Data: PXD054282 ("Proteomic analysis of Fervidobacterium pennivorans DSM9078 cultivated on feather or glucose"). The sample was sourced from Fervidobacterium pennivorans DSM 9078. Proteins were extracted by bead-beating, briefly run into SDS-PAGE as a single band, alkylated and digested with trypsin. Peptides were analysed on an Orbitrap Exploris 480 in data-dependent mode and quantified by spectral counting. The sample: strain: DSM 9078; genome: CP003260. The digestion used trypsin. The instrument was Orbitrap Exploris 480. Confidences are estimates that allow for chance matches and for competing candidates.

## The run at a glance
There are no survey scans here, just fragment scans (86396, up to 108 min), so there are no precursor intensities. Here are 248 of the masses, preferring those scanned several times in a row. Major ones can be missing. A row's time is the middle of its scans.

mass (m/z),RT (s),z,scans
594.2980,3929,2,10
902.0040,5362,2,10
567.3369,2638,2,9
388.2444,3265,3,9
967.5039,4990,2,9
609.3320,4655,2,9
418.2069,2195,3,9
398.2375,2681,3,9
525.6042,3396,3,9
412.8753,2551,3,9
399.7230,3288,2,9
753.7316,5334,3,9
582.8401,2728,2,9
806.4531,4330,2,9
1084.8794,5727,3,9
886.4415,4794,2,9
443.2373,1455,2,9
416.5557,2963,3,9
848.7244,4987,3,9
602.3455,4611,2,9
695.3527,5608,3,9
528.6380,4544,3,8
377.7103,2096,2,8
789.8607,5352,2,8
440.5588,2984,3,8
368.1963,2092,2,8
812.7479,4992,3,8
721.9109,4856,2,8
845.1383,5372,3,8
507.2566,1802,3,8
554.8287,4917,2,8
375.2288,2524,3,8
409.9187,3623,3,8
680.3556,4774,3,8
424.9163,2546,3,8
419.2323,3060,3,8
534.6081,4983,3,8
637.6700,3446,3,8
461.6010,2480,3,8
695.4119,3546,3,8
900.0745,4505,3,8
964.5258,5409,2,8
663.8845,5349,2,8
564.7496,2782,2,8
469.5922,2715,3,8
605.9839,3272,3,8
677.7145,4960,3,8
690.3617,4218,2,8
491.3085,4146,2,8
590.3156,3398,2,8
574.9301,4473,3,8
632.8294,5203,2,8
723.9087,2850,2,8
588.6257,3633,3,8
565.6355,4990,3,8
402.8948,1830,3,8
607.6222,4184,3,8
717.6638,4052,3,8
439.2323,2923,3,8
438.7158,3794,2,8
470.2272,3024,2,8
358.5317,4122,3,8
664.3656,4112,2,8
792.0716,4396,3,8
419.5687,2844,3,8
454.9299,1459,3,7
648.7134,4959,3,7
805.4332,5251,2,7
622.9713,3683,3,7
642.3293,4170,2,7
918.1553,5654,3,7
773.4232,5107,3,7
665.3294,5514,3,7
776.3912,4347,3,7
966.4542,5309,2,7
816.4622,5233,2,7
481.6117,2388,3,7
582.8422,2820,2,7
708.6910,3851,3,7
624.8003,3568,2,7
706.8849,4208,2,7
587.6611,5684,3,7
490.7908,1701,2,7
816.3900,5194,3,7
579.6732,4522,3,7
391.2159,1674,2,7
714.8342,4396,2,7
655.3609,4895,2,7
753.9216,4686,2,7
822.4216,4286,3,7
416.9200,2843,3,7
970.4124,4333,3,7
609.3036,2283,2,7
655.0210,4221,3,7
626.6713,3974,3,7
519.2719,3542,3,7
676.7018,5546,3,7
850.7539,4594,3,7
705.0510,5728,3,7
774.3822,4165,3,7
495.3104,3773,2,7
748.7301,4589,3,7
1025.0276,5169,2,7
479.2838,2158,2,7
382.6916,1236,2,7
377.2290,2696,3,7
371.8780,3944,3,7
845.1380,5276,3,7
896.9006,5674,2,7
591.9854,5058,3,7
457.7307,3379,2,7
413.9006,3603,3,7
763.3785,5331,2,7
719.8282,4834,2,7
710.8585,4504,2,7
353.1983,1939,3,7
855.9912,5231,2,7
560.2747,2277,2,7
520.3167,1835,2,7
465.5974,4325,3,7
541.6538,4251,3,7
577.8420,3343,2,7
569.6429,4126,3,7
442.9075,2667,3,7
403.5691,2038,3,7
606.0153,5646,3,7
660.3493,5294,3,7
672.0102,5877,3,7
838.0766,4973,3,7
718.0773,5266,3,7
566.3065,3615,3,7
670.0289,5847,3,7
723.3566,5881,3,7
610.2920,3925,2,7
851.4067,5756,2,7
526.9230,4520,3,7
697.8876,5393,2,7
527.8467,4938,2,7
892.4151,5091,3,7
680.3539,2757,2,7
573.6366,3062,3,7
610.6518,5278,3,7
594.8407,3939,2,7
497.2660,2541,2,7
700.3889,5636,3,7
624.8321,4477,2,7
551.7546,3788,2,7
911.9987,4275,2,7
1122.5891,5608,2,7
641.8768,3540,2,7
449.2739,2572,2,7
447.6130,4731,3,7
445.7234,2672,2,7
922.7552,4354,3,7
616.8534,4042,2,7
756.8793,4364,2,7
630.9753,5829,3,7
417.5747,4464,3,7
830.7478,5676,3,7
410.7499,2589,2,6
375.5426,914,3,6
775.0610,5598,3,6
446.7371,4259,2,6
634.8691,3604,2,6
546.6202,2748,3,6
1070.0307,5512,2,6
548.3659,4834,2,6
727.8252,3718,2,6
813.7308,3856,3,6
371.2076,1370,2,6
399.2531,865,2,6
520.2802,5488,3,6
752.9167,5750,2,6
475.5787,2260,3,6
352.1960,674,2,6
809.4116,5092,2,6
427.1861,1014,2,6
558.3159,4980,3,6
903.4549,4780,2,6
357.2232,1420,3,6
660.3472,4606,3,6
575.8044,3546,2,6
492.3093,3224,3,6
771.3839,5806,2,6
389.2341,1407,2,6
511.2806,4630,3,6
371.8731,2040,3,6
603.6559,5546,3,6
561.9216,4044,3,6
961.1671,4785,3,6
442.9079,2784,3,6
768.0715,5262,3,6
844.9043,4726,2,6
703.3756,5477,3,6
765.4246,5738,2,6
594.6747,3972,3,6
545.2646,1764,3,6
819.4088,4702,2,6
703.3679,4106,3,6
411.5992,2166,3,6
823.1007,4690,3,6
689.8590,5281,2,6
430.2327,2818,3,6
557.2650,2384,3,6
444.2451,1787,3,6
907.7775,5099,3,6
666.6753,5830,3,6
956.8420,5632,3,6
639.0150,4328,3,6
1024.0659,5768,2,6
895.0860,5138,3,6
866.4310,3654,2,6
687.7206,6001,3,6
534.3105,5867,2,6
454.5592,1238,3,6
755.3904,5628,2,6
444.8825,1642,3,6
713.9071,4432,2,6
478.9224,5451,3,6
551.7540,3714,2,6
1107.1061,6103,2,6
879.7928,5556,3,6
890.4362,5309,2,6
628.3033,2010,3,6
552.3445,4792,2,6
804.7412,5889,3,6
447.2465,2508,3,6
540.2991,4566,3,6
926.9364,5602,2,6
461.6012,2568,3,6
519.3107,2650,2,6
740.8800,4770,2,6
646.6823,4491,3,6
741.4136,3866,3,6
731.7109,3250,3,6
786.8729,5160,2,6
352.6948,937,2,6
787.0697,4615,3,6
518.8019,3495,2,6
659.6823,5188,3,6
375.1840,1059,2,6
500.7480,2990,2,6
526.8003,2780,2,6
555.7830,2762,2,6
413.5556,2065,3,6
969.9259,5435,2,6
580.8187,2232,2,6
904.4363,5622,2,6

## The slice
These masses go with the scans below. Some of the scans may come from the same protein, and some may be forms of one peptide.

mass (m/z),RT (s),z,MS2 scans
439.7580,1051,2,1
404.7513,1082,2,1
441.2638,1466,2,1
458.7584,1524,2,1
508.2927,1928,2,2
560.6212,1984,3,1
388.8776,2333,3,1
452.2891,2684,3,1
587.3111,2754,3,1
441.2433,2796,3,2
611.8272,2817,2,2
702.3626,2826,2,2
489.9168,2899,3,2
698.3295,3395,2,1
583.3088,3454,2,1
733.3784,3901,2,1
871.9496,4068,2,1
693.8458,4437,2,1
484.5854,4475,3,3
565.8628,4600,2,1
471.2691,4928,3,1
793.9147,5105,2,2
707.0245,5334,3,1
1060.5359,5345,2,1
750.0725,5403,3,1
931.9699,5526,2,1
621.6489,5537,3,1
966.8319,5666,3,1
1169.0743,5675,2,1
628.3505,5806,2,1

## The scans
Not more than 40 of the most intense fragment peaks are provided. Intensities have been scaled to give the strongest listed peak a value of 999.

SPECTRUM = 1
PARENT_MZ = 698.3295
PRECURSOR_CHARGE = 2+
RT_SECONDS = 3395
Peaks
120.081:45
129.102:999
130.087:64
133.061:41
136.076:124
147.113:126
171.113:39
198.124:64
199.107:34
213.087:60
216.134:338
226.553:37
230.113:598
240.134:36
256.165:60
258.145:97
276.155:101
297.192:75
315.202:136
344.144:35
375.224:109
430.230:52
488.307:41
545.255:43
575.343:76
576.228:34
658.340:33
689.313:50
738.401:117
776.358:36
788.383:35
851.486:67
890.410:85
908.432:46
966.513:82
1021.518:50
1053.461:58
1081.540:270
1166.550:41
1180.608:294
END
Sequence: GGGKEEFANYIPN (prob. 90%)
From: Metal-dependent hydrolase related to alanyl-tRNA synthetase HxxxH domain protein (Ferpe_0979, H9UC46)
Peak annotations:
120.081: imm(F)
133.061: y1
136.076: imm(Y)
213.087: y2-NH3
230.113: y2
776.358: b8
1053.461: b10
1166.550: b11

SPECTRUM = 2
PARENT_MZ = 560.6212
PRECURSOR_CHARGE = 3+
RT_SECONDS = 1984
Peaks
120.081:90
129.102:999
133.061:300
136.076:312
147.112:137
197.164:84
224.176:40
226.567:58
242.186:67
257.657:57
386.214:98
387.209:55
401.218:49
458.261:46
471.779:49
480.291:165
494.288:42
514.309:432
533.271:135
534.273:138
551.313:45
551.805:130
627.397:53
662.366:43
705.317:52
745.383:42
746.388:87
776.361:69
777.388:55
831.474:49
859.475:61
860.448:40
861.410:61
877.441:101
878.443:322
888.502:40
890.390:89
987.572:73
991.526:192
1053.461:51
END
Compared with scan 1, the neutral mass is about 284.20 Da heavier. Recurring here: scan 1's b8 and b10. Shifted by that mass: that scan's y2 to 514.309 (y4 here).
Sequence: GGGKEEFANYIPNRK (prob. 90%)
From: Metal-dependent hydrolase related to alanyl-tRNA synthetase HxxxH domain protein (Ferpe_0979, H9UC46)
Peak annotations:
120.081: imm(F)
129.102: y1-H2O
136.076: imm(Y)
147.112: y1
257.657: y4++
514.309: y4
627.397: y5
705.317: b7
746.388: y12-NH3++
776.361: b8
890.390: b9
1053.461: b10

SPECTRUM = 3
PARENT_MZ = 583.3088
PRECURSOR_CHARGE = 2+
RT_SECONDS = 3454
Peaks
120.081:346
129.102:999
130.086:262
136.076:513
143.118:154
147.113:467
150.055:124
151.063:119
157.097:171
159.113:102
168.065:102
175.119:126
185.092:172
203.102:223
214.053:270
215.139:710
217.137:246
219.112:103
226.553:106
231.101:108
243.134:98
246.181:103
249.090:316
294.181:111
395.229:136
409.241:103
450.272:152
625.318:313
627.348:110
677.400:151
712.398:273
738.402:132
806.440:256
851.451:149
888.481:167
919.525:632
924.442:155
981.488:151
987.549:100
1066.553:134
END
Sequence: VSQDYAELLK (prob. 90%)
From: Metal-dependent hydrolase related to alanyl-tRNA synthetase HxxxH domain protein (Ferpe_0979, H9UC46)
Peak annotations:
129.102: y1-H2O
130.086: y1-NH3
136.076: imm(Y)
147.113: y1
159.113: a2
851.451: y7
1066.553: y9
Likely co-fragmented peptide: TM(ox)LENIGFVK/2 at m/z 584.31, with y2 246.181, b2 249.090, y4 450.272, y6 677.400, y7 806.440, y8 919.525

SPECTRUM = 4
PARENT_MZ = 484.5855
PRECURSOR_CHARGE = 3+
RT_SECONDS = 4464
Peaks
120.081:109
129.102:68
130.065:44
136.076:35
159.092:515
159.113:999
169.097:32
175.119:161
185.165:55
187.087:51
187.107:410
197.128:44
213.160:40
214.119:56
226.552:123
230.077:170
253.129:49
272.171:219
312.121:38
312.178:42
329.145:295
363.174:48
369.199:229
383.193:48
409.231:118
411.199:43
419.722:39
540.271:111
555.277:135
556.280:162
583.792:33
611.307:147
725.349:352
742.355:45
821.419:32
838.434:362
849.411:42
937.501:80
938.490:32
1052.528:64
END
Sequence: SVVNDVLNAMHPR (prob. 99%)
From: histidine kinase (Ferpe_1932, H9UEN8)
Peak annotations:
159.113: a2
169.097: b2-H2O
175.119: y1
185.165: int(VL-CO)
187.107: b2
213.160: int(VL)
214.119: int(VN)
230.077: int(ND)
272.171: y2
329.145: int(VND)
383.193: b4-NH3
409.231: y3
419.722: y7++
540.271: y4
583.792: y10++
611.307: y5
725.349: y6
838.434: y7
937.501: y8
1052.528: y9

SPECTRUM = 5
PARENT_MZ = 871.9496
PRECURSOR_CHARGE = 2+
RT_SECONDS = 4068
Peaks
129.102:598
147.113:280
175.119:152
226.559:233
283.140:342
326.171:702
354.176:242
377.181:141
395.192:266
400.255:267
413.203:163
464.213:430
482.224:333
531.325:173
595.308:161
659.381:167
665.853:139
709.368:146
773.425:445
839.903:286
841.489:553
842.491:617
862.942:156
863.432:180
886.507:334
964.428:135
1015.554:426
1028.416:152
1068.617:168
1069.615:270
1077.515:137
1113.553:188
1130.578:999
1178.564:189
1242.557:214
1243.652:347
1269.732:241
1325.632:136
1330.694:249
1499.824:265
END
Sequence: (pyro)-QLTSSIDELNQRVEK (prob. 99%)
From: Metal-dependent hydrolase related to alanyl-tRNA synthetase HxxxH domain protein (Ferpe_0979, H9UC46)
Peak annotations:
129.102: y1-H2O
147.113: y1
326.171: b3
395.192: b4-H2O
413.203: b4
482.224: b5-H2O
531.325: y4
595.308: b6-H2O
659.381: y5
665.853: y11++
709.368: y12++
773.425: y6
862.942: precursor-H2O++
863.432: precursor-NH3++
886.507: y7
1015.554: y8
1113.553: y9-NH3
1130.578: y9
1243.652: y10
1330.694: y11

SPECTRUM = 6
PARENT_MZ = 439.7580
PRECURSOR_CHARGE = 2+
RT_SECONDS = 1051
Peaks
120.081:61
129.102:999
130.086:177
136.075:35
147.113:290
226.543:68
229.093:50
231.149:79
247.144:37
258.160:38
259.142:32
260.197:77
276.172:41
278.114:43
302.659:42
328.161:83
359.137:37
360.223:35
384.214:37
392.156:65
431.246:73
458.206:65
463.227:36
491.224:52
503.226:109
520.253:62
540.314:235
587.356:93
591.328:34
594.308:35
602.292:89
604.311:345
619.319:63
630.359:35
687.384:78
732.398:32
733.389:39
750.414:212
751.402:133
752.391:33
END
Sequence: KYNNVLK (prob. 99%)
From: Metal-dependent hydrolase related to alanyl-tRNA synthetase HxxxH domain protein (Ferpe_0979, H9UC46)
Peak annotations:
129.102: y1-H2O
130.086: y1-NH3
136.075: imm(Y)
147.113: y1
260.197: y2
328.161: int(NNV)
392.156: int(YNN)
431.246: precursor-NH3++
491.224: int(YNNV)
503.226: b4-NH3
520.253: b4
587.356: y5
591.328: a5
602.292: b5-NH3
619.319: b5
732.398: b6
733.389: y6-NH3
750.414: y6

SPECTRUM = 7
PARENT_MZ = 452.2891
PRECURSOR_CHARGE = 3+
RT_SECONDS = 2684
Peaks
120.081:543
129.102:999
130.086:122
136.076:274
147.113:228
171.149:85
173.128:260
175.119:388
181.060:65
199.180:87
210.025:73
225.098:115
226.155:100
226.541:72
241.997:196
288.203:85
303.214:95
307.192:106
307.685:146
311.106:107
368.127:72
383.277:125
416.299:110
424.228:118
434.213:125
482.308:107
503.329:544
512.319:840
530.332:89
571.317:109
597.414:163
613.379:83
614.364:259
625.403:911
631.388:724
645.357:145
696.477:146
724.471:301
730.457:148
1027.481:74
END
Sequence: RIIELVQSLKR (prob. 99%)
From: histidine kinase (Ferpe_1932, H9UEN8)
Peak annotations:
175.119: y1
303.214: y2
307.192: y5-H2O++
307.685: y5-NH3++
383.277: b3
416.299: y3
503.329: y4
512.319: b4
613.379: y5-H2O
614.364: y5-NH3
625.403: b5
631.388: y5
696.477: a6
724.471: b6
730.457: y6

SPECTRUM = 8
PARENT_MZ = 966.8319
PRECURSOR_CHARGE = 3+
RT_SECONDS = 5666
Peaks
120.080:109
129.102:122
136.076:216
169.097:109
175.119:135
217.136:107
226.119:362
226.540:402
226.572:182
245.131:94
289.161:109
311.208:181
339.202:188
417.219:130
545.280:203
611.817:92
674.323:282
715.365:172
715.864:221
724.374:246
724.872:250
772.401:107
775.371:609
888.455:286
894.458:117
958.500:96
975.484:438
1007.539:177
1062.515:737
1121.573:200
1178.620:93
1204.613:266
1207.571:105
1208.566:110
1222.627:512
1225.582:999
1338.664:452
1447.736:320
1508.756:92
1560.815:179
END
Sequence: LMVNIAHDINTPAGIIYSSLTEQQNR (prob. 99%)
From: histidine kinase (Ferpe_1932, H9UEN8)
Peak annotations:
136.076: imm(Y)
169.097: int(PA)
175.119: y1
217.136: a2
226.119: int(PAG)
245.131: b2
289.161: y2
339.202: int(PAGI)
417.219: y3
545.280: y4
611.817: b11++
674.323: y5
715.365: b14-H2O++
715.864: b14-NH3++
724.374: b14++
724.872: b14++ iso1
772.401: b15-NH3++
775.371: y6
888.455: y7
894.458: b8
975.484: y8
1007.539: b9
1062.515: y9
1121.573: b10
1204.613: b11-H2O
1207.571: y10-H2O
1208.566: y10-NH3
1222.627: b11
1225.582: y10
1338.664: y11
1447.736: b14
1508.756: y13
1560.815: b15

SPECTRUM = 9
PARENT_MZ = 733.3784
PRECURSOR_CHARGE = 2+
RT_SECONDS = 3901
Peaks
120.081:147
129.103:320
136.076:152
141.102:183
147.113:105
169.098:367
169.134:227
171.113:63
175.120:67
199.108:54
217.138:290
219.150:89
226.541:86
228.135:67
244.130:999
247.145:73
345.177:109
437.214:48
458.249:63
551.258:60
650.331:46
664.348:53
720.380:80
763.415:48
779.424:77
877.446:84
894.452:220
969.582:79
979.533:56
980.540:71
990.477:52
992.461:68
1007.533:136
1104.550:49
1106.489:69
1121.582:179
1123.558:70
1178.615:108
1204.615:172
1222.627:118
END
Against scan 8, this peptide measures about 1432.73 Da lighter. The peaks in common include that scan's b8, b9, b10 and b11.
Sequence: LMVNIAHDINTPAG (prob. 90%)
From: histidine kinase (Ferpe_1932, H9UEN8)
Peak annotations:
141.102: int(PA-CO)
169.098: int(PA)
171.113: int(TP-CO)
199.108: int(TP)
217.138: a2
228.135: int(NI)
244.130: y3
345.177: y4
437.214: int(IAHD)
458.249: b4
779.424: b7
894.452: b8
1007.533: b9
1104.550: b10-NH3
1121.582: b10
1204.615: b11-H2O
1222.627: b11

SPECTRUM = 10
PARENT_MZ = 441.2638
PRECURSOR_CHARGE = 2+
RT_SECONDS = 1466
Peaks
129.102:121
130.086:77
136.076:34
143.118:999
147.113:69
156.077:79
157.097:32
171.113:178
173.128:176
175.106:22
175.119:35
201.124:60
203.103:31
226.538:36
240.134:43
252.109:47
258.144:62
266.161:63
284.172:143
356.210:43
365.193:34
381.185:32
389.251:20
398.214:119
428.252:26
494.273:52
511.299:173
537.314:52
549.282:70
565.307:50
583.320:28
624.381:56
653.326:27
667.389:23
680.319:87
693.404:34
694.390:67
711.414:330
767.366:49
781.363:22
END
Sequence: no reliable match

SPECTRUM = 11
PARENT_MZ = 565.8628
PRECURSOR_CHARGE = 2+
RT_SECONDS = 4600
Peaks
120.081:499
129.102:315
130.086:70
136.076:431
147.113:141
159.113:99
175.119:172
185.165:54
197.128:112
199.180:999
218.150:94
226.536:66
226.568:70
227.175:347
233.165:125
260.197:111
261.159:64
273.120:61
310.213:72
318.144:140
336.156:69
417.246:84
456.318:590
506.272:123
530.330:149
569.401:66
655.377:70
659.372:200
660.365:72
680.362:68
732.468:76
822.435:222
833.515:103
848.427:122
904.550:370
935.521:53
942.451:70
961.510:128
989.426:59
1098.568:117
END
Sequence: IIATYIPVLK (prob. 99%)
From: Na+-transporting NADH:ubiquinone oxidoreductase, subunit NqrC (Ferpe_0908, H9UBX6)
Peak annotations:
129.102: y1-H2O
130.086: y1-NH3
136.076: imm(Y)
147.113: y1
197.128: int(PV)
199.180: a2
227.175: b2
260.197: y2
310.213: int(IPV)
318.144: int(ATY-H2O)
336.156: int(ATY)
456.318: y4
569.401: y5
732.468: y6
833.515: y7
904.550: y8
Likely co-fragmented peptide: NM(ox)KLQELYELIER/3 at m/z 565.63, with y1 175.119, y3 417.246, y4 530.330, y5 659.372, y6 822.435, y7 935.521

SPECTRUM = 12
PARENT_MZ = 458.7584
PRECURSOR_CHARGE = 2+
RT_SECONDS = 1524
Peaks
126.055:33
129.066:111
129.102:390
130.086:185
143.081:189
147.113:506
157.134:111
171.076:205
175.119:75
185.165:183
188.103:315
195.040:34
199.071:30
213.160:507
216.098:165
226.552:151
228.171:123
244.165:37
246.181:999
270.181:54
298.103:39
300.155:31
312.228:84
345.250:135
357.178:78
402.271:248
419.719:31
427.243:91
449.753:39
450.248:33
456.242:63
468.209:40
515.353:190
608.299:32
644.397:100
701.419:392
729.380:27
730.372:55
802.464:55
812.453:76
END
Sequence: NTGEIGVVK (prob. 99%)
From: Metal-dependent hydrolase related to alanyl-tRNA synthetase HxxxH domain protein (Ferpe_0979, H9UC46)
Peak annotations:
129.102: y1-H2O
130.086: y1-NH3
147.113: y1
188.103: a2
199.071: b2-NH3
216.098: b2
228.171: y2-H2O
246.181: y2
270.181: int(IGV)
300.155: int(GEI)
345.250: y3
357.178: int(GEIG)
402.271: y4
449.753: precursor-H2O++
450.248: precursor-NH3++
515.353: y5
644.397: y6
701.419: y7
802.464: y8

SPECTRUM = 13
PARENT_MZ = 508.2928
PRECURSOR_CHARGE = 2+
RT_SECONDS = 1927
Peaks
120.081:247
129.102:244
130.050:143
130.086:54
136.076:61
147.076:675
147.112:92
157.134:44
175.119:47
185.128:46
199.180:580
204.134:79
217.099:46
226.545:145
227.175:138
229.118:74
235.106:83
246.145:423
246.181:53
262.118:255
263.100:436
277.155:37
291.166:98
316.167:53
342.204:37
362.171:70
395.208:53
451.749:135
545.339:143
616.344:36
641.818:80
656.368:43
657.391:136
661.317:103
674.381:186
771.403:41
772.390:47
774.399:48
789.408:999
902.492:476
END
Sequence: ILDELREK (prob. 99%)
From: Metal-dependent hydrolase related to alanyl-tRNA synthetase HxxxH domain protein (Ferpe_0979, H9UC46)
Peak annotations:
129.102: y1-H2O
130.086: y1-NH3
147.112: y1
199.180: a2
227.175: b2
229.118: int(LD)
342.204: b3
395.208: y6++
451.749: y7++
545.339: y4
656.368: y5-H2O
674.381: y5
771.403: y6-H2O
789.408: y6
902.492: y7

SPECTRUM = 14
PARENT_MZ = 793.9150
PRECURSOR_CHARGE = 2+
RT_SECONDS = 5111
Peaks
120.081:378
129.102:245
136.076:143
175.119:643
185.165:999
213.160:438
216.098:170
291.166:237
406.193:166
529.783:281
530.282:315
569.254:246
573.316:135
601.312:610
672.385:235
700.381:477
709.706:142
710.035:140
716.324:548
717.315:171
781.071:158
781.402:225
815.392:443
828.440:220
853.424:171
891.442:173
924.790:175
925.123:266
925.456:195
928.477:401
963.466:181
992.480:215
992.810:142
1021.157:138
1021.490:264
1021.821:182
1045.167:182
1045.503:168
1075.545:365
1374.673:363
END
Sequence: IVGNQFLVFYDGSK (prob. 99%)
From: Metal-dependent hydrolase related to alanyl-tRNA synthetase HxxxH domain protein (Ferpe_0979, H9UC46)
Peak annotations:
120.081: imm(F)
129.102: y1-H2O
136.076: imm(Y)
185.165: a2
213.160: b2
291.166: y3
406.193: y4
569.254: y5
716.324: y6
815.392: y7
928.477: y8
1075.545: y9
1374.673: y12

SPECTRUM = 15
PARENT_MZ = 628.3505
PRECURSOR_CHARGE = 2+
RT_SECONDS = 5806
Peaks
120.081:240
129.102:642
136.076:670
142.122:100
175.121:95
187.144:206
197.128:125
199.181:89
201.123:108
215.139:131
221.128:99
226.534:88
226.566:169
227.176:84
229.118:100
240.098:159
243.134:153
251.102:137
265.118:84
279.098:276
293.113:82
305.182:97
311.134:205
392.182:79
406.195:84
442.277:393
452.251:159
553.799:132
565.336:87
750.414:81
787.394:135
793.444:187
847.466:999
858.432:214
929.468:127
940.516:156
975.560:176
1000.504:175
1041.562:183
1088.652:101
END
Sequence: LTTFDLLFGTK (prob. 99%)
From: histidine kinase (Ferpe_1932, H9UEN8)
Peak annotations:
120.081: imm(F)
129.102: y1-H2O
187.144: a2
197.128: b2-H2O
215.139: b2
305.182: y3
452.251: y4
565.336: y5
793.444: y7
940.516: y8
1041.562: y9
Likely co-fragmented peptide: YDLLEYLKPGIELYR/3 at m/z 629.01, with y1 175.121, b2 279.098, b3 392.182, y6 750.414, y7 847.466, y8 975.560, y9 1088.652

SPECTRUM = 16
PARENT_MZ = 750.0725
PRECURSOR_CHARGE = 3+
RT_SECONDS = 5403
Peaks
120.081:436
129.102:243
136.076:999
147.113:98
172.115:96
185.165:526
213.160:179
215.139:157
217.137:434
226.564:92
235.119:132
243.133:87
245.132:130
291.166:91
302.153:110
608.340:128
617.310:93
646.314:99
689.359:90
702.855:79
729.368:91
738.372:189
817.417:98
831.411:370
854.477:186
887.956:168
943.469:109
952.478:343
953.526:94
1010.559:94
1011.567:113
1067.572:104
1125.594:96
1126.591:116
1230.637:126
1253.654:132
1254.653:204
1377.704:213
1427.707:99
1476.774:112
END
Relative to scan 14, this peptide measures about 661.38 Da heavier. Recurring here: that scan's b2 and y3. Shifted by that mass: scan 14's y4 to 1067.572 (y10 here), y5 to 1230.637 (y11 here), y6 to 1377.704 (y12 here), y7 to 1476.774 (y13 here).
Sequence: IVGNQFLVFYDGSKYIIGSK (prob. 90%)
From: Metal-dependent hydrolase related to alanyl-tRNA synthetase HxxxH domain protein (Ferpe_0979, H9UC46)
Peak annotations:
120.081: imm(F)
129.102: y1-H2O
136.076: imm(Y)
147.113: y1
185.165: a2
213.160: b2
291.166: y3
689.359: y12++
854.477: b8-NH3
1067.572: y10
1230.637: y11
1377.704: y12
1476.774: y13

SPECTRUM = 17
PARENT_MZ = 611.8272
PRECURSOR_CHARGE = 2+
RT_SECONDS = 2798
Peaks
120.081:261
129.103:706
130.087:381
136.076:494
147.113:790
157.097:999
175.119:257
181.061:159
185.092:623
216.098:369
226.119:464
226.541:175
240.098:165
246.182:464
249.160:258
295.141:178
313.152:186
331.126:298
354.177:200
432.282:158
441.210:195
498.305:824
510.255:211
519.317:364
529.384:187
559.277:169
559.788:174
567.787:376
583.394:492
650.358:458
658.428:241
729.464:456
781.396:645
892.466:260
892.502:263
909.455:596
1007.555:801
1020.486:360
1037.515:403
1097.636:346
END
Sequence: SQDYAELLKR (prob. 99%)
From: Metal-dependent hydrolase related to alanyl-tRNA synthetase HxxxH domain protein (Ferpe_0979, H9UC46)
Peak annotations:
136.076: imm(Y)
175.119: y1
216.098: b2
331.126: b3
529.384: y4
658.428: y5
729.464: y6
1007.555: y8

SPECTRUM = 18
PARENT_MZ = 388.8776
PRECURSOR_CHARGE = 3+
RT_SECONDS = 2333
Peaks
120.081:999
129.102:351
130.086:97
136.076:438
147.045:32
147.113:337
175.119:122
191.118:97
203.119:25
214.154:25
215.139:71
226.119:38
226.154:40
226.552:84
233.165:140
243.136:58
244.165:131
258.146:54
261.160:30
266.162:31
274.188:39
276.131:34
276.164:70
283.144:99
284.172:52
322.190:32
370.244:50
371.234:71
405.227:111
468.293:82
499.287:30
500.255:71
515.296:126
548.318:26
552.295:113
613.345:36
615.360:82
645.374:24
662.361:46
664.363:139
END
Sequence: KNQELFMVR (prob. 75%)
From: Na+-transporting NADH:ubiquinone oxidoreductase, subunit NqrC (Ferpe_0908, H9UBX6), if the peptide is right
Peak annotations:
120.081: imm(F)
175.119: y1
203.119: y3++
226.119: b2-NH3
274.188: y2
405.227: y3
500.255: b4
552.295: y4

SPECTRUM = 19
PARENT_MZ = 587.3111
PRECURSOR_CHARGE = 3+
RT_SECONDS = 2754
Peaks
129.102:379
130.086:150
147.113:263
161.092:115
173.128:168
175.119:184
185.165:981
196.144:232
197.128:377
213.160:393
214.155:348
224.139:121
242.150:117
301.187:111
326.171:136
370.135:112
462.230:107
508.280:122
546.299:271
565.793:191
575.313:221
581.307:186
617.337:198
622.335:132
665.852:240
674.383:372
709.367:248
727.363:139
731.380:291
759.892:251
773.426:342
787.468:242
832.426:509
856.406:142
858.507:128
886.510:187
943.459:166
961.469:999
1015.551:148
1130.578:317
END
Relative to scan 5, this peptide measures about 17.03 Da heavier. Recurring here: scan 5's y1, y6, y7, y8, y9, y11++ and y12++.
Sequence: QLTSSIDELNQRVEK (prob. 99%)
From: Metal-dependent hydrolase related to alanyl-tRNA synthetase HxxxH domain protein (Ferpe_0979, H9UC46)
Peak annotations:
129.102: y1-H2O
130.086: y1-NH3
147.113: y1
214.155: a2
224.139: b2-H2O
242.150: b2
326.171: b3-NH3
508.280: y8++
565.793: y9++
581.307: precursor-H2O+++
622.335: y10++
665.852: y11++
709.367: y12++
727.363: b7-H2O
759.892: y13++
773.426: y6
856.406: b8-H2O
886.510: y7
1015.551: y8
1130.578: y9

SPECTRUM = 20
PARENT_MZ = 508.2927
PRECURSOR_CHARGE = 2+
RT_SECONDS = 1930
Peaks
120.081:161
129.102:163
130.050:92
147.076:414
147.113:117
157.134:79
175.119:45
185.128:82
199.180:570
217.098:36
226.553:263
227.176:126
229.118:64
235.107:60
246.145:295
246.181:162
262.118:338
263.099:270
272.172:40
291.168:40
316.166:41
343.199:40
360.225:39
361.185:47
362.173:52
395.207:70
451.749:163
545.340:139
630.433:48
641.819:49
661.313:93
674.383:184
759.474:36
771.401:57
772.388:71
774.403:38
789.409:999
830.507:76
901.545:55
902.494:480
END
Same precursor as scan 13 and at about the same time. The peaks in common include that scan's b2, y1, y4, y5, y6, y6++, y7 and y7++.
Sequence: ILDELREK (prob. 99%)
From: Metal-dependent hydrolase related to alanyl-tRNA synthetase HxxxH domain protein (Ferpe_0979, H9UC46)
Peak annotations:
129.102: y1-H2O
147.113: y1
199.180: a2
227.176: b2
229.118: int(LD)
395.207: y6++
451.749: y7++
545.340: y4
674.383: y5
771.401: y6-H2O
772.388: y6-NH3
789.409: y6
902.494: y7
Likely co-fragmented peptide: LAAETLIKR/2 at m/z 507.82, with y1 175.119, b2 185.128, y5 630.433, y6 759.474, y7 830.507, y8 901.545

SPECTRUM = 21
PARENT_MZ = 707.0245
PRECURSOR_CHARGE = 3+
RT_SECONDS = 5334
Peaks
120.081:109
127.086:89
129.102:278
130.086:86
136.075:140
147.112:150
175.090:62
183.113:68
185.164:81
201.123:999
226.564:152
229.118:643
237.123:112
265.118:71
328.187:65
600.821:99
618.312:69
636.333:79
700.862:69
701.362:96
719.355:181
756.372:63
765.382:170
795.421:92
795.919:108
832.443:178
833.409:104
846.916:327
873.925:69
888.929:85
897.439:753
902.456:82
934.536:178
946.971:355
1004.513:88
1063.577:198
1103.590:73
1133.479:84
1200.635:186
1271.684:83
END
Sequence: IVQSC(cam)TQVEEILTDVEGAK (prob. 60%)
From: Metal-dependent hydrolase related to alanyl-tRNA synthetase HxxxH domain protein (Ferpe_0979, H9UC46), if the peptide is right
Peak annotations:
129.102: y1-H2O
130.086: y1-NH3
147.112: y1
185.164: a2
201.123: y2-NH3
618.312: y6
701.362: precursor-NH3+++
719.355: y7
832.443: y8

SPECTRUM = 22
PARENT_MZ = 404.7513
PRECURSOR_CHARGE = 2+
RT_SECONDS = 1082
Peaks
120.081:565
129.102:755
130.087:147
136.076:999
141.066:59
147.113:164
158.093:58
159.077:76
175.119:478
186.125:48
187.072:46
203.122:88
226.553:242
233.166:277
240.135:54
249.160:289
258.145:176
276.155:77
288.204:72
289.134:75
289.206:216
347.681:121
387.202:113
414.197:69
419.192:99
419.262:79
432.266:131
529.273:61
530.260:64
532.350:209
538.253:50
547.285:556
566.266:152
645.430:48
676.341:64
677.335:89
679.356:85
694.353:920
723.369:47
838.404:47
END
Sequence: YIIGSKK (prob. 80%)
From: Metal-dependent hydrolase related to alanyl-tRNA synthetase HxxxH domain protein (Ferpe_0979, H9UC46), if the peptide is right
Peak annotations:
129.102: y1-H2O
130.087: y1-NH3
136.076: imm(Y)
147.113: y1
240.135: int(IGS-H2O)
249.160: a2
258.145: int(IGS)
419.262: y4
532.350: y5
645.430: y6

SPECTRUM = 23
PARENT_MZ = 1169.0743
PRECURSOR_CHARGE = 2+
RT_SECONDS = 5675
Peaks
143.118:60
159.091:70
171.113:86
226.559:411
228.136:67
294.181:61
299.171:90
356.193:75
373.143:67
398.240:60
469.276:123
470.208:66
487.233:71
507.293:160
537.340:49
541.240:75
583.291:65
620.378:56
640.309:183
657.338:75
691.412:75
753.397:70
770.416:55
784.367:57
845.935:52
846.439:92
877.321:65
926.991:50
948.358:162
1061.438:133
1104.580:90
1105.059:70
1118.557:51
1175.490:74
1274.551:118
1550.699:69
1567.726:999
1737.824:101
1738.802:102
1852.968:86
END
Sequence: AVLNAMGIPYENDEEAINVFK (prob. 99%)
From: Na+-transporting NADH:ubiquinone oxidoreductase, subunit NqrC (Ferpe_0908, H9UBX6)
Peak annotations:
143.118: a2
171.113: b2
228.136: int(LN)
294.181: y2
299.171: int(LNA)
398.240: b4
469.276: b5
507.293: y4
583.291: b6-NH3
620.378: y5
640.309: b7-NH3
657.338: b7
691.412: y6
753.397: b8-NH3
770.416: b8
784.367: y13++
1550.699: y13-NH3
1567.726: y13
1737.824: y15

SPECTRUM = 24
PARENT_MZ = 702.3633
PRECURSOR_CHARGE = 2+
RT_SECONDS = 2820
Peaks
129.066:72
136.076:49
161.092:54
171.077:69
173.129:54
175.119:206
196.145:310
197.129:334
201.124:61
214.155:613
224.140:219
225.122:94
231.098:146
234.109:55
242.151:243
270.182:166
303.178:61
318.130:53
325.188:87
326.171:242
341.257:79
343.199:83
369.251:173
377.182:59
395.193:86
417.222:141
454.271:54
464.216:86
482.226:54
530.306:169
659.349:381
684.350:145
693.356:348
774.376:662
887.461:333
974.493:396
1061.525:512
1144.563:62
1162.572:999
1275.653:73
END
Relative to scan 19, the neutral mass is about 356.20 Da lighter. Recurring here: scan 19's b2. Shifted by that mass: scan 19's y6 to 417.222 (y3 here), y7 to 530.306 (y4 here), y8 to 659.349 (y5 here), y9 to 774.376 (y6 here).
Sequence: QLTSSIDELNQR (prob. 90%)
From: Metal-dependent hydrolase related to alanyl-tRNA synthetase HxxxH domain protein (Ferpe_0979, H9UC46)
Peak annotations:
173.129: int(SI-CO)
175.119: y1
201.124: int(SI)
214.155: a2
224.140: b2-H2O
225.122: b2-NH3
242.151: b2
303.178: y2
325.188: b3-H2O
326.171: b3-NH3
343.199: b3
417.222: y3
530.306: y4
659.349: y5
693.356: precursor-H2O++
774.376: y6
887.461: y7
974.493: y8
1061.525: y9
1144.563: y10-H2O
1162.572: y10
1275.653: y11

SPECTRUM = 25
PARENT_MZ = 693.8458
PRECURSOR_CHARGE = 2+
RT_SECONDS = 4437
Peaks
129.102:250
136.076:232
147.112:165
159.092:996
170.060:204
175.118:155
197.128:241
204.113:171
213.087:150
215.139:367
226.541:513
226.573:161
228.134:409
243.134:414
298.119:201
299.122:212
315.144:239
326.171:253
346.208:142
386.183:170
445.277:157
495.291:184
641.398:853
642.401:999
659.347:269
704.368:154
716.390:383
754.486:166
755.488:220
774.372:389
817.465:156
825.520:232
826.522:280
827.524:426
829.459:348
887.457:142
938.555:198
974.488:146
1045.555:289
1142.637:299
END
Against scan 24, the neutral mass is about 17.03 Da lighter. Recurring here: scan 24's y1, y5, y6, y7 and y8. Moved by the same mass: scan 24's b3 to 326.171.
Sequence: (pyro)-QLTSSIDELNQR (prob. 90%)
From: Metal-dependent hydrolase related to alanyl-tRNA synthetase HxxxH domain protein (Ferpe_0979, H9UC46)
Peak annotations:
175.118: y1
197.128: a2
326.171: b3
659.347: y5
774.372: y6
887.457: y7
974.488: y8

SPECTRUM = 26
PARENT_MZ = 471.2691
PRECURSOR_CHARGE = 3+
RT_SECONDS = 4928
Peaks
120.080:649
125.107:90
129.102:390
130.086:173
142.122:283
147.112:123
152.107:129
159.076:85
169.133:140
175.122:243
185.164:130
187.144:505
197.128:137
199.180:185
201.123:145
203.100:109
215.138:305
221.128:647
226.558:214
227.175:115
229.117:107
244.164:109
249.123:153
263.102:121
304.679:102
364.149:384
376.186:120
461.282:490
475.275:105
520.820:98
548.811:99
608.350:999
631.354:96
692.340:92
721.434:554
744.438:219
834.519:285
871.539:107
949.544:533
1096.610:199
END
Compared with scan 15, the neutral mass is about 156.10 Da heavier. The peaks in common include that scan's b2. Shifted by that mass: that scan's y3 to 461.282 (y4 here), y4 to 608.350 (y5 here), y5 to 721.434 (y6 here), y7 to 949.544 (y8 here), y8 to 1096.610 (y9 here).
Sequence: LTTFDLLFGTKR (prob. 99%)
From: histidine kinase (Ferpe_1932, H9UEN8)
Peak annotations:
120.080: imm(F)
159.076: int(GT)
187.144: a2
197.128: b2-H2O
199.180: int(LL-CO)
201.123: int(DL-CO)
203.100: int(TT)
215.138: b2
221.128: int(TF-CO)
227.175: int(LL)
229.117: int(DL)
249.123: int(TF)
263.102: int(FD)
304.679: y5++
364.149: int(TFD)
376.186: int(FDL)
461.282: y4
475.275: y8++
548.811: y9++
608.350: y5
721.434: y6
834.519: y7
949.544: y8
1096.610: y9

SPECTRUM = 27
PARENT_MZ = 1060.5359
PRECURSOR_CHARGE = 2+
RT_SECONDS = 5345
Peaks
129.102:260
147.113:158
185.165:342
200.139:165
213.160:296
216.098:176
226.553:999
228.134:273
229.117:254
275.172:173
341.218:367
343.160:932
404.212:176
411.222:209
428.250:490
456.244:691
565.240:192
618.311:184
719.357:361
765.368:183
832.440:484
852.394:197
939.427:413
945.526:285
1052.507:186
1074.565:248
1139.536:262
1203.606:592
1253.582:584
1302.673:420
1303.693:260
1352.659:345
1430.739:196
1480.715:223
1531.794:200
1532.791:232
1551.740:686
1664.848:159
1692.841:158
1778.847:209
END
Sequence: IVQSC(cam)TQVEEILTDVEGAK as its M+1 isotope (prob. 99%)
From: Metal-dependent hydrolase related to alanyl-tRNA synthetase HxxxH domain protein (Ferpe_0979, H9UC46)
Peak annotations:
129.102: y1-H2O
147.113: y1
185.165: a2
200.139: y2-H2O
213.160: b2
216.098: int(QS)
228.134: int(VQ)
229.117: int(VE)
275.172: y3
341.218: b3
404.212: y4
411.222: b4-NH3
428.250: b4
618.311: y6
719.357: y7
832.440: y8
945.526: y9
1074.565: y10
1203.606: y11
1302.673: y12
1430.739: y13
1531.794: y14
1532.791: y14 iso1
1778.847: y16

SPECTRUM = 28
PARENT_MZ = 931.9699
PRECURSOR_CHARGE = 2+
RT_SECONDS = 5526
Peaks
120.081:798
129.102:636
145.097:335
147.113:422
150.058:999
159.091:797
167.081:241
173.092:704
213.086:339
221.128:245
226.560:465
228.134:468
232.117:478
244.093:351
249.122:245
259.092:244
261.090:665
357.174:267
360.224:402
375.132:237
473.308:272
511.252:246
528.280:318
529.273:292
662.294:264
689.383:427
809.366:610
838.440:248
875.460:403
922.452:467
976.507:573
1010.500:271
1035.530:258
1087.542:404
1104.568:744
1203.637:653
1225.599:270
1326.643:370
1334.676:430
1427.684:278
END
Sequence: TALNEMVQTWSEINVK (prob. 99%)
From: histidine kinase (Ferpe_1932, H9UEN8)
Peak annotations:
129.102: y1-H2O
145.097: a2
147.113: y1
159.091: imm(W)
173.092: b2
357.174: int(LNE)
360.224: y3
375.132: int(NEM)
473.308: y4
511.252: b5-H2O
689.383: y6
875.460: y7
976.507: y8
1087.542: y9-NH3
1104.568: y9
1203.637: y10
1334.676: y11
Likely co-fragmented peptide: FTWTTNTFNIEQFGR/2 at m/z 931.44, with b2 249.122, y8 1010.500, y10 1225.599, y11 1326.643, y12 1427.684

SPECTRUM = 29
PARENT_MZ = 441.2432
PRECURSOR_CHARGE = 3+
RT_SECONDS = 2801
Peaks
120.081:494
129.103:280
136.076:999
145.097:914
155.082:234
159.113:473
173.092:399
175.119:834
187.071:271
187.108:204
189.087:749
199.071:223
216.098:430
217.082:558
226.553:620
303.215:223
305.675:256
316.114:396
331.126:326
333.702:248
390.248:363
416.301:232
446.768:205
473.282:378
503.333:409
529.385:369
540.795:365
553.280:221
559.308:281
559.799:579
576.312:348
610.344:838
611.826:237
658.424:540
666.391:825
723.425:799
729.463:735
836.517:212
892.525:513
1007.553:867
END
Against scan 17, this peptide measures about 99.07 Da heavier. Shared peaks include scan 17's y1, y4, y5, y6 and y8.
Sequence: VSQDYAELLKR (prob. 99%)
From: Metal-dependent hydrolase related to alanyl-tRNA synthetase HxxxH domain protein (Ferpe_0979, H9UC46)
Peak annotations:
136.076: imm(Y)
159.113: a2
175.119: y1
187.108: b2
303.215: y2
331.126: int(SQD)
416.301: y3
446.768: y7++
529.385: y4
559.308: y9-H2O++
559.799: y9-NH3++
611.826: y10++
658.424: y5
729.463: y6
892.525: y7
1007.553: y8

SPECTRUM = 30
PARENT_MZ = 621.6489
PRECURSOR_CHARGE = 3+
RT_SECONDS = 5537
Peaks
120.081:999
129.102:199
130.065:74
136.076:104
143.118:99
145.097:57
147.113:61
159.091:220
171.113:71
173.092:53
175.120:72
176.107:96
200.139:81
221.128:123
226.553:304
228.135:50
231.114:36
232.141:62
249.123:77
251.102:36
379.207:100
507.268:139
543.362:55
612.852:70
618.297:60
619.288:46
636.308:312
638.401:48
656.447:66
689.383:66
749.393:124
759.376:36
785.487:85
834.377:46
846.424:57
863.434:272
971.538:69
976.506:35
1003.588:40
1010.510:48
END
Same neutral mass as scan 28, at another charge and at about the same time. Shared peaks include that scan's b2, y1, y6 and y8.
Sequence: TALNEMVQTWSEINVK (prob. 90%)
From: histidine kinase (Ferpe_1932, H9UEN8)
Peak annotations:
129.102: y1-H2O
145.097: a2
147.113: y1
159.091: imm(W)
173.092: b2
689.383: y6
759.376: b7
976.506: y8

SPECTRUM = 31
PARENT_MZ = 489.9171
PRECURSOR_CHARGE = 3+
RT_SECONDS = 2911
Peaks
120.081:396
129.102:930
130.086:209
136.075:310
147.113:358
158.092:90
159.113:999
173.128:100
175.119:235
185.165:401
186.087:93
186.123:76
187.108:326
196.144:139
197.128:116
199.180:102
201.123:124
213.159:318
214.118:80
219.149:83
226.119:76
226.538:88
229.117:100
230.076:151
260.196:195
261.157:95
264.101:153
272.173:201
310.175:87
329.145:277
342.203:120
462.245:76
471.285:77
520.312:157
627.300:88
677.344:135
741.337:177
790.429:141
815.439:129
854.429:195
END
Compared with scan 4, this peptide measures about 15.99 Da heavier. Recurring here: that scan's b2, y1 and y2. Moved by the same mass: scan 4's y5 to 627.300, y6 to 741.337, y7 to 854.429.
Sequence: SVVNDVLNAM(ox)HPR (prob. 99%)
From: histidine kinase (Ferpe_1932, H9UEN8)
Peak annotations:
158.092: y1-NH3
159.113: a2
175.119: y1
187.108: b2
272.173: y2
329.145: int(VND)
627.300: y5
677.344: y6-CH4SO
741.337: y6
790.429: y7-CH4SO
854.429: y7

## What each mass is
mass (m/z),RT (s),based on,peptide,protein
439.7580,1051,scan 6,KYNNVLK,Metal-dependent hydrolase related to alanyl-tRNA synthetase HxxxH domain protein (H9UC46)
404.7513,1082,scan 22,YIIGSKK (uncertain),"Metal-dependent hydrolase related to alanyl-tRNA synthetase HxxxH domain protein (H9UC46), if the peptide is right"
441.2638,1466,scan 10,not assigned,-
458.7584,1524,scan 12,NTGEIGVVK,Metal-dependent hydrolase related to alanyl-tRNA synthetase HxxxH domain protein (H9UC46)
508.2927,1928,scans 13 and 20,ILDELREK,Metal-dependent hydrolase related to alanyl-tRNA synthetase HxxxH domain protein (H9UC46)
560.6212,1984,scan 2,GGGKEEFANYIPNRK,Metal-dependent hydrolase related to alanyl-tRNA synthetase HxxxH domain protein (H9UC46)
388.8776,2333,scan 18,KNQELFMVR (uncertain),"Na+-transporting NADH:ubiquinone oxidoreductase, subunit NqrC (H9UBX6), if the peptide is right"
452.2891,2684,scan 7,RIIELVQSLKR,histidine kinase (H9UEN8)
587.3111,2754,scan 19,QLTSSIDELNQRVEK,Metal-dependent hydrolase related to alanyl-tRNA synthetase HxxxH domain protein (H9UC46)
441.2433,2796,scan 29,VSQDYAELLKR,Metal-dependent hydrolase related to alanyl-tRNA synthetase HxxxH domain protein (H9UC46)
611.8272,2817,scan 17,SQDYAELLKR,Metal-dependent hydrolase related to alanyl-tRNA synthetase HxxxH domain protein (H9UC46)
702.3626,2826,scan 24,QLTSSIDELNQR,Metal-dependent hydrolase related to alanyl-tRNA synthetase HxxxH domain protein (H9UC46)
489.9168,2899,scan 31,SVVNDVLNAM(ox)HPR,histidine kinase (H9UEN8)
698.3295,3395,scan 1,GGGKEEFANYIPN,Metal-dependent hydrolase related to alanyl-tRNA synthetase HxxxH domain protein (H9UC46)
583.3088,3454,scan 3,VSQDYAELLK,Metal-dependent hydrolase related to alanyl-tRNA synthetase HxxxH domain protein (H9UC46)
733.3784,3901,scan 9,LMVNIAHDINTPAG,histidine kinase (H9UEN8)
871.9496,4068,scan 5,(pyro)-QLTSSIDELNQRVEK,Metal-dependent hydrolase related to alanyl-tRNA synthetase HxxxH domain protein (H9UC46)
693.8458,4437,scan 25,(pyro)-QLTSSIDELNQR,Metal-dependent hydrolase related to alanyl-tRNA synthetase HxxxH domain protein (H9UC46)
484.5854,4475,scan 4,SVVNDVLNAMHPR,histidine kinase (H9UEN8)
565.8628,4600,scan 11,IIATYIPVLK,"Na+-transporting NADH:ubiquinone oxidoreductase, subunit NqrC (H9UBX6)"
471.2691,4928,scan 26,LTTFDLLFGTKR,histidine kinase (H9UEN8)
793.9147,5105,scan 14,IVGNQFLVFYDGSK,Metal-dependent hydrolase related to alanyl-tRNA synthetase HxxxH domain protein (H9UC46)
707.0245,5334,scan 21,IVQSC(cam)TQVEEILTDVEGAK (uncertain),"Metal-dependent hydrolase related to alanyl-tRNA synthetase HxxxH domain protein (H9UC46), if the peptide is right"
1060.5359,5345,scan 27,IVQSC(cam)TQVEEILTDVEGAK as its M+1 isotope,Metal-dependent hydrolase related to alanyl-tRNA synthetase HxxxH domain protein (H9UC46)
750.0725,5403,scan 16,IVGNQFLVFYDGSKYIIGSK,Metal-dependent hydrolase related to alanyl-tRNA synthetase HxxxH domain protein (H9UC46)
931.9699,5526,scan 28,TALNEMVQTWSEINVK,histidine kinase (H9UEN8)
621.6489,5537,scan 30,TALNEMVQTWSEINVK,histidine kinase (H9UEN8)
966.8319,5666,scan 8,LMVNIAHDINTPAGIIYSSLTEQQNR,histidine kinase (H9UEN8)
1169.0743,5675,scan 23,AVLNAMGIPYENDEEAINVFK,"Na+-transporting NADH:ubiquinone oxidoreductase, subunit NqrC (H9UBX6)"
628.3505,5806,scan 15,LTTFDLLFGTK,histidine kinase (H9UEN8)

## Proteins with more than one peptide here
- Scans 1, 2, 3, 5, 6, 12, 13, 14, 16, 17, 19, 20, 24, 25, 27 and 29: 13 peptides of Metal-dependent hydrolase related to alanyl-tRNA synthetase HxxxH domain protein (Ferpe_0979, H9UC46). These scans cover residues 144-162, 198-206, 234-240, 245-267, 274-284, 307-326 and 345-359 of its 375 residues. Scans 21 and 22 may belong here too.
- Scans 4, 7, 8, 9, 15, 26, 28, 30 and 31: 7 peptides of histidine kinase (Ferpe_1932, H9UEN8). These scans cover residues 102-113, 210-235 and 273-312 of its 451 residues.
- Scans 11 and 23: 2 peptides of Na+-transporting NADH:ubiquinone oxidoreductase, subunit NqrC (Ferpe_0908, H9UBX6). These scans cover residues 48-68 and 187-196 of its 202 residues. Scan 18 may belong here too.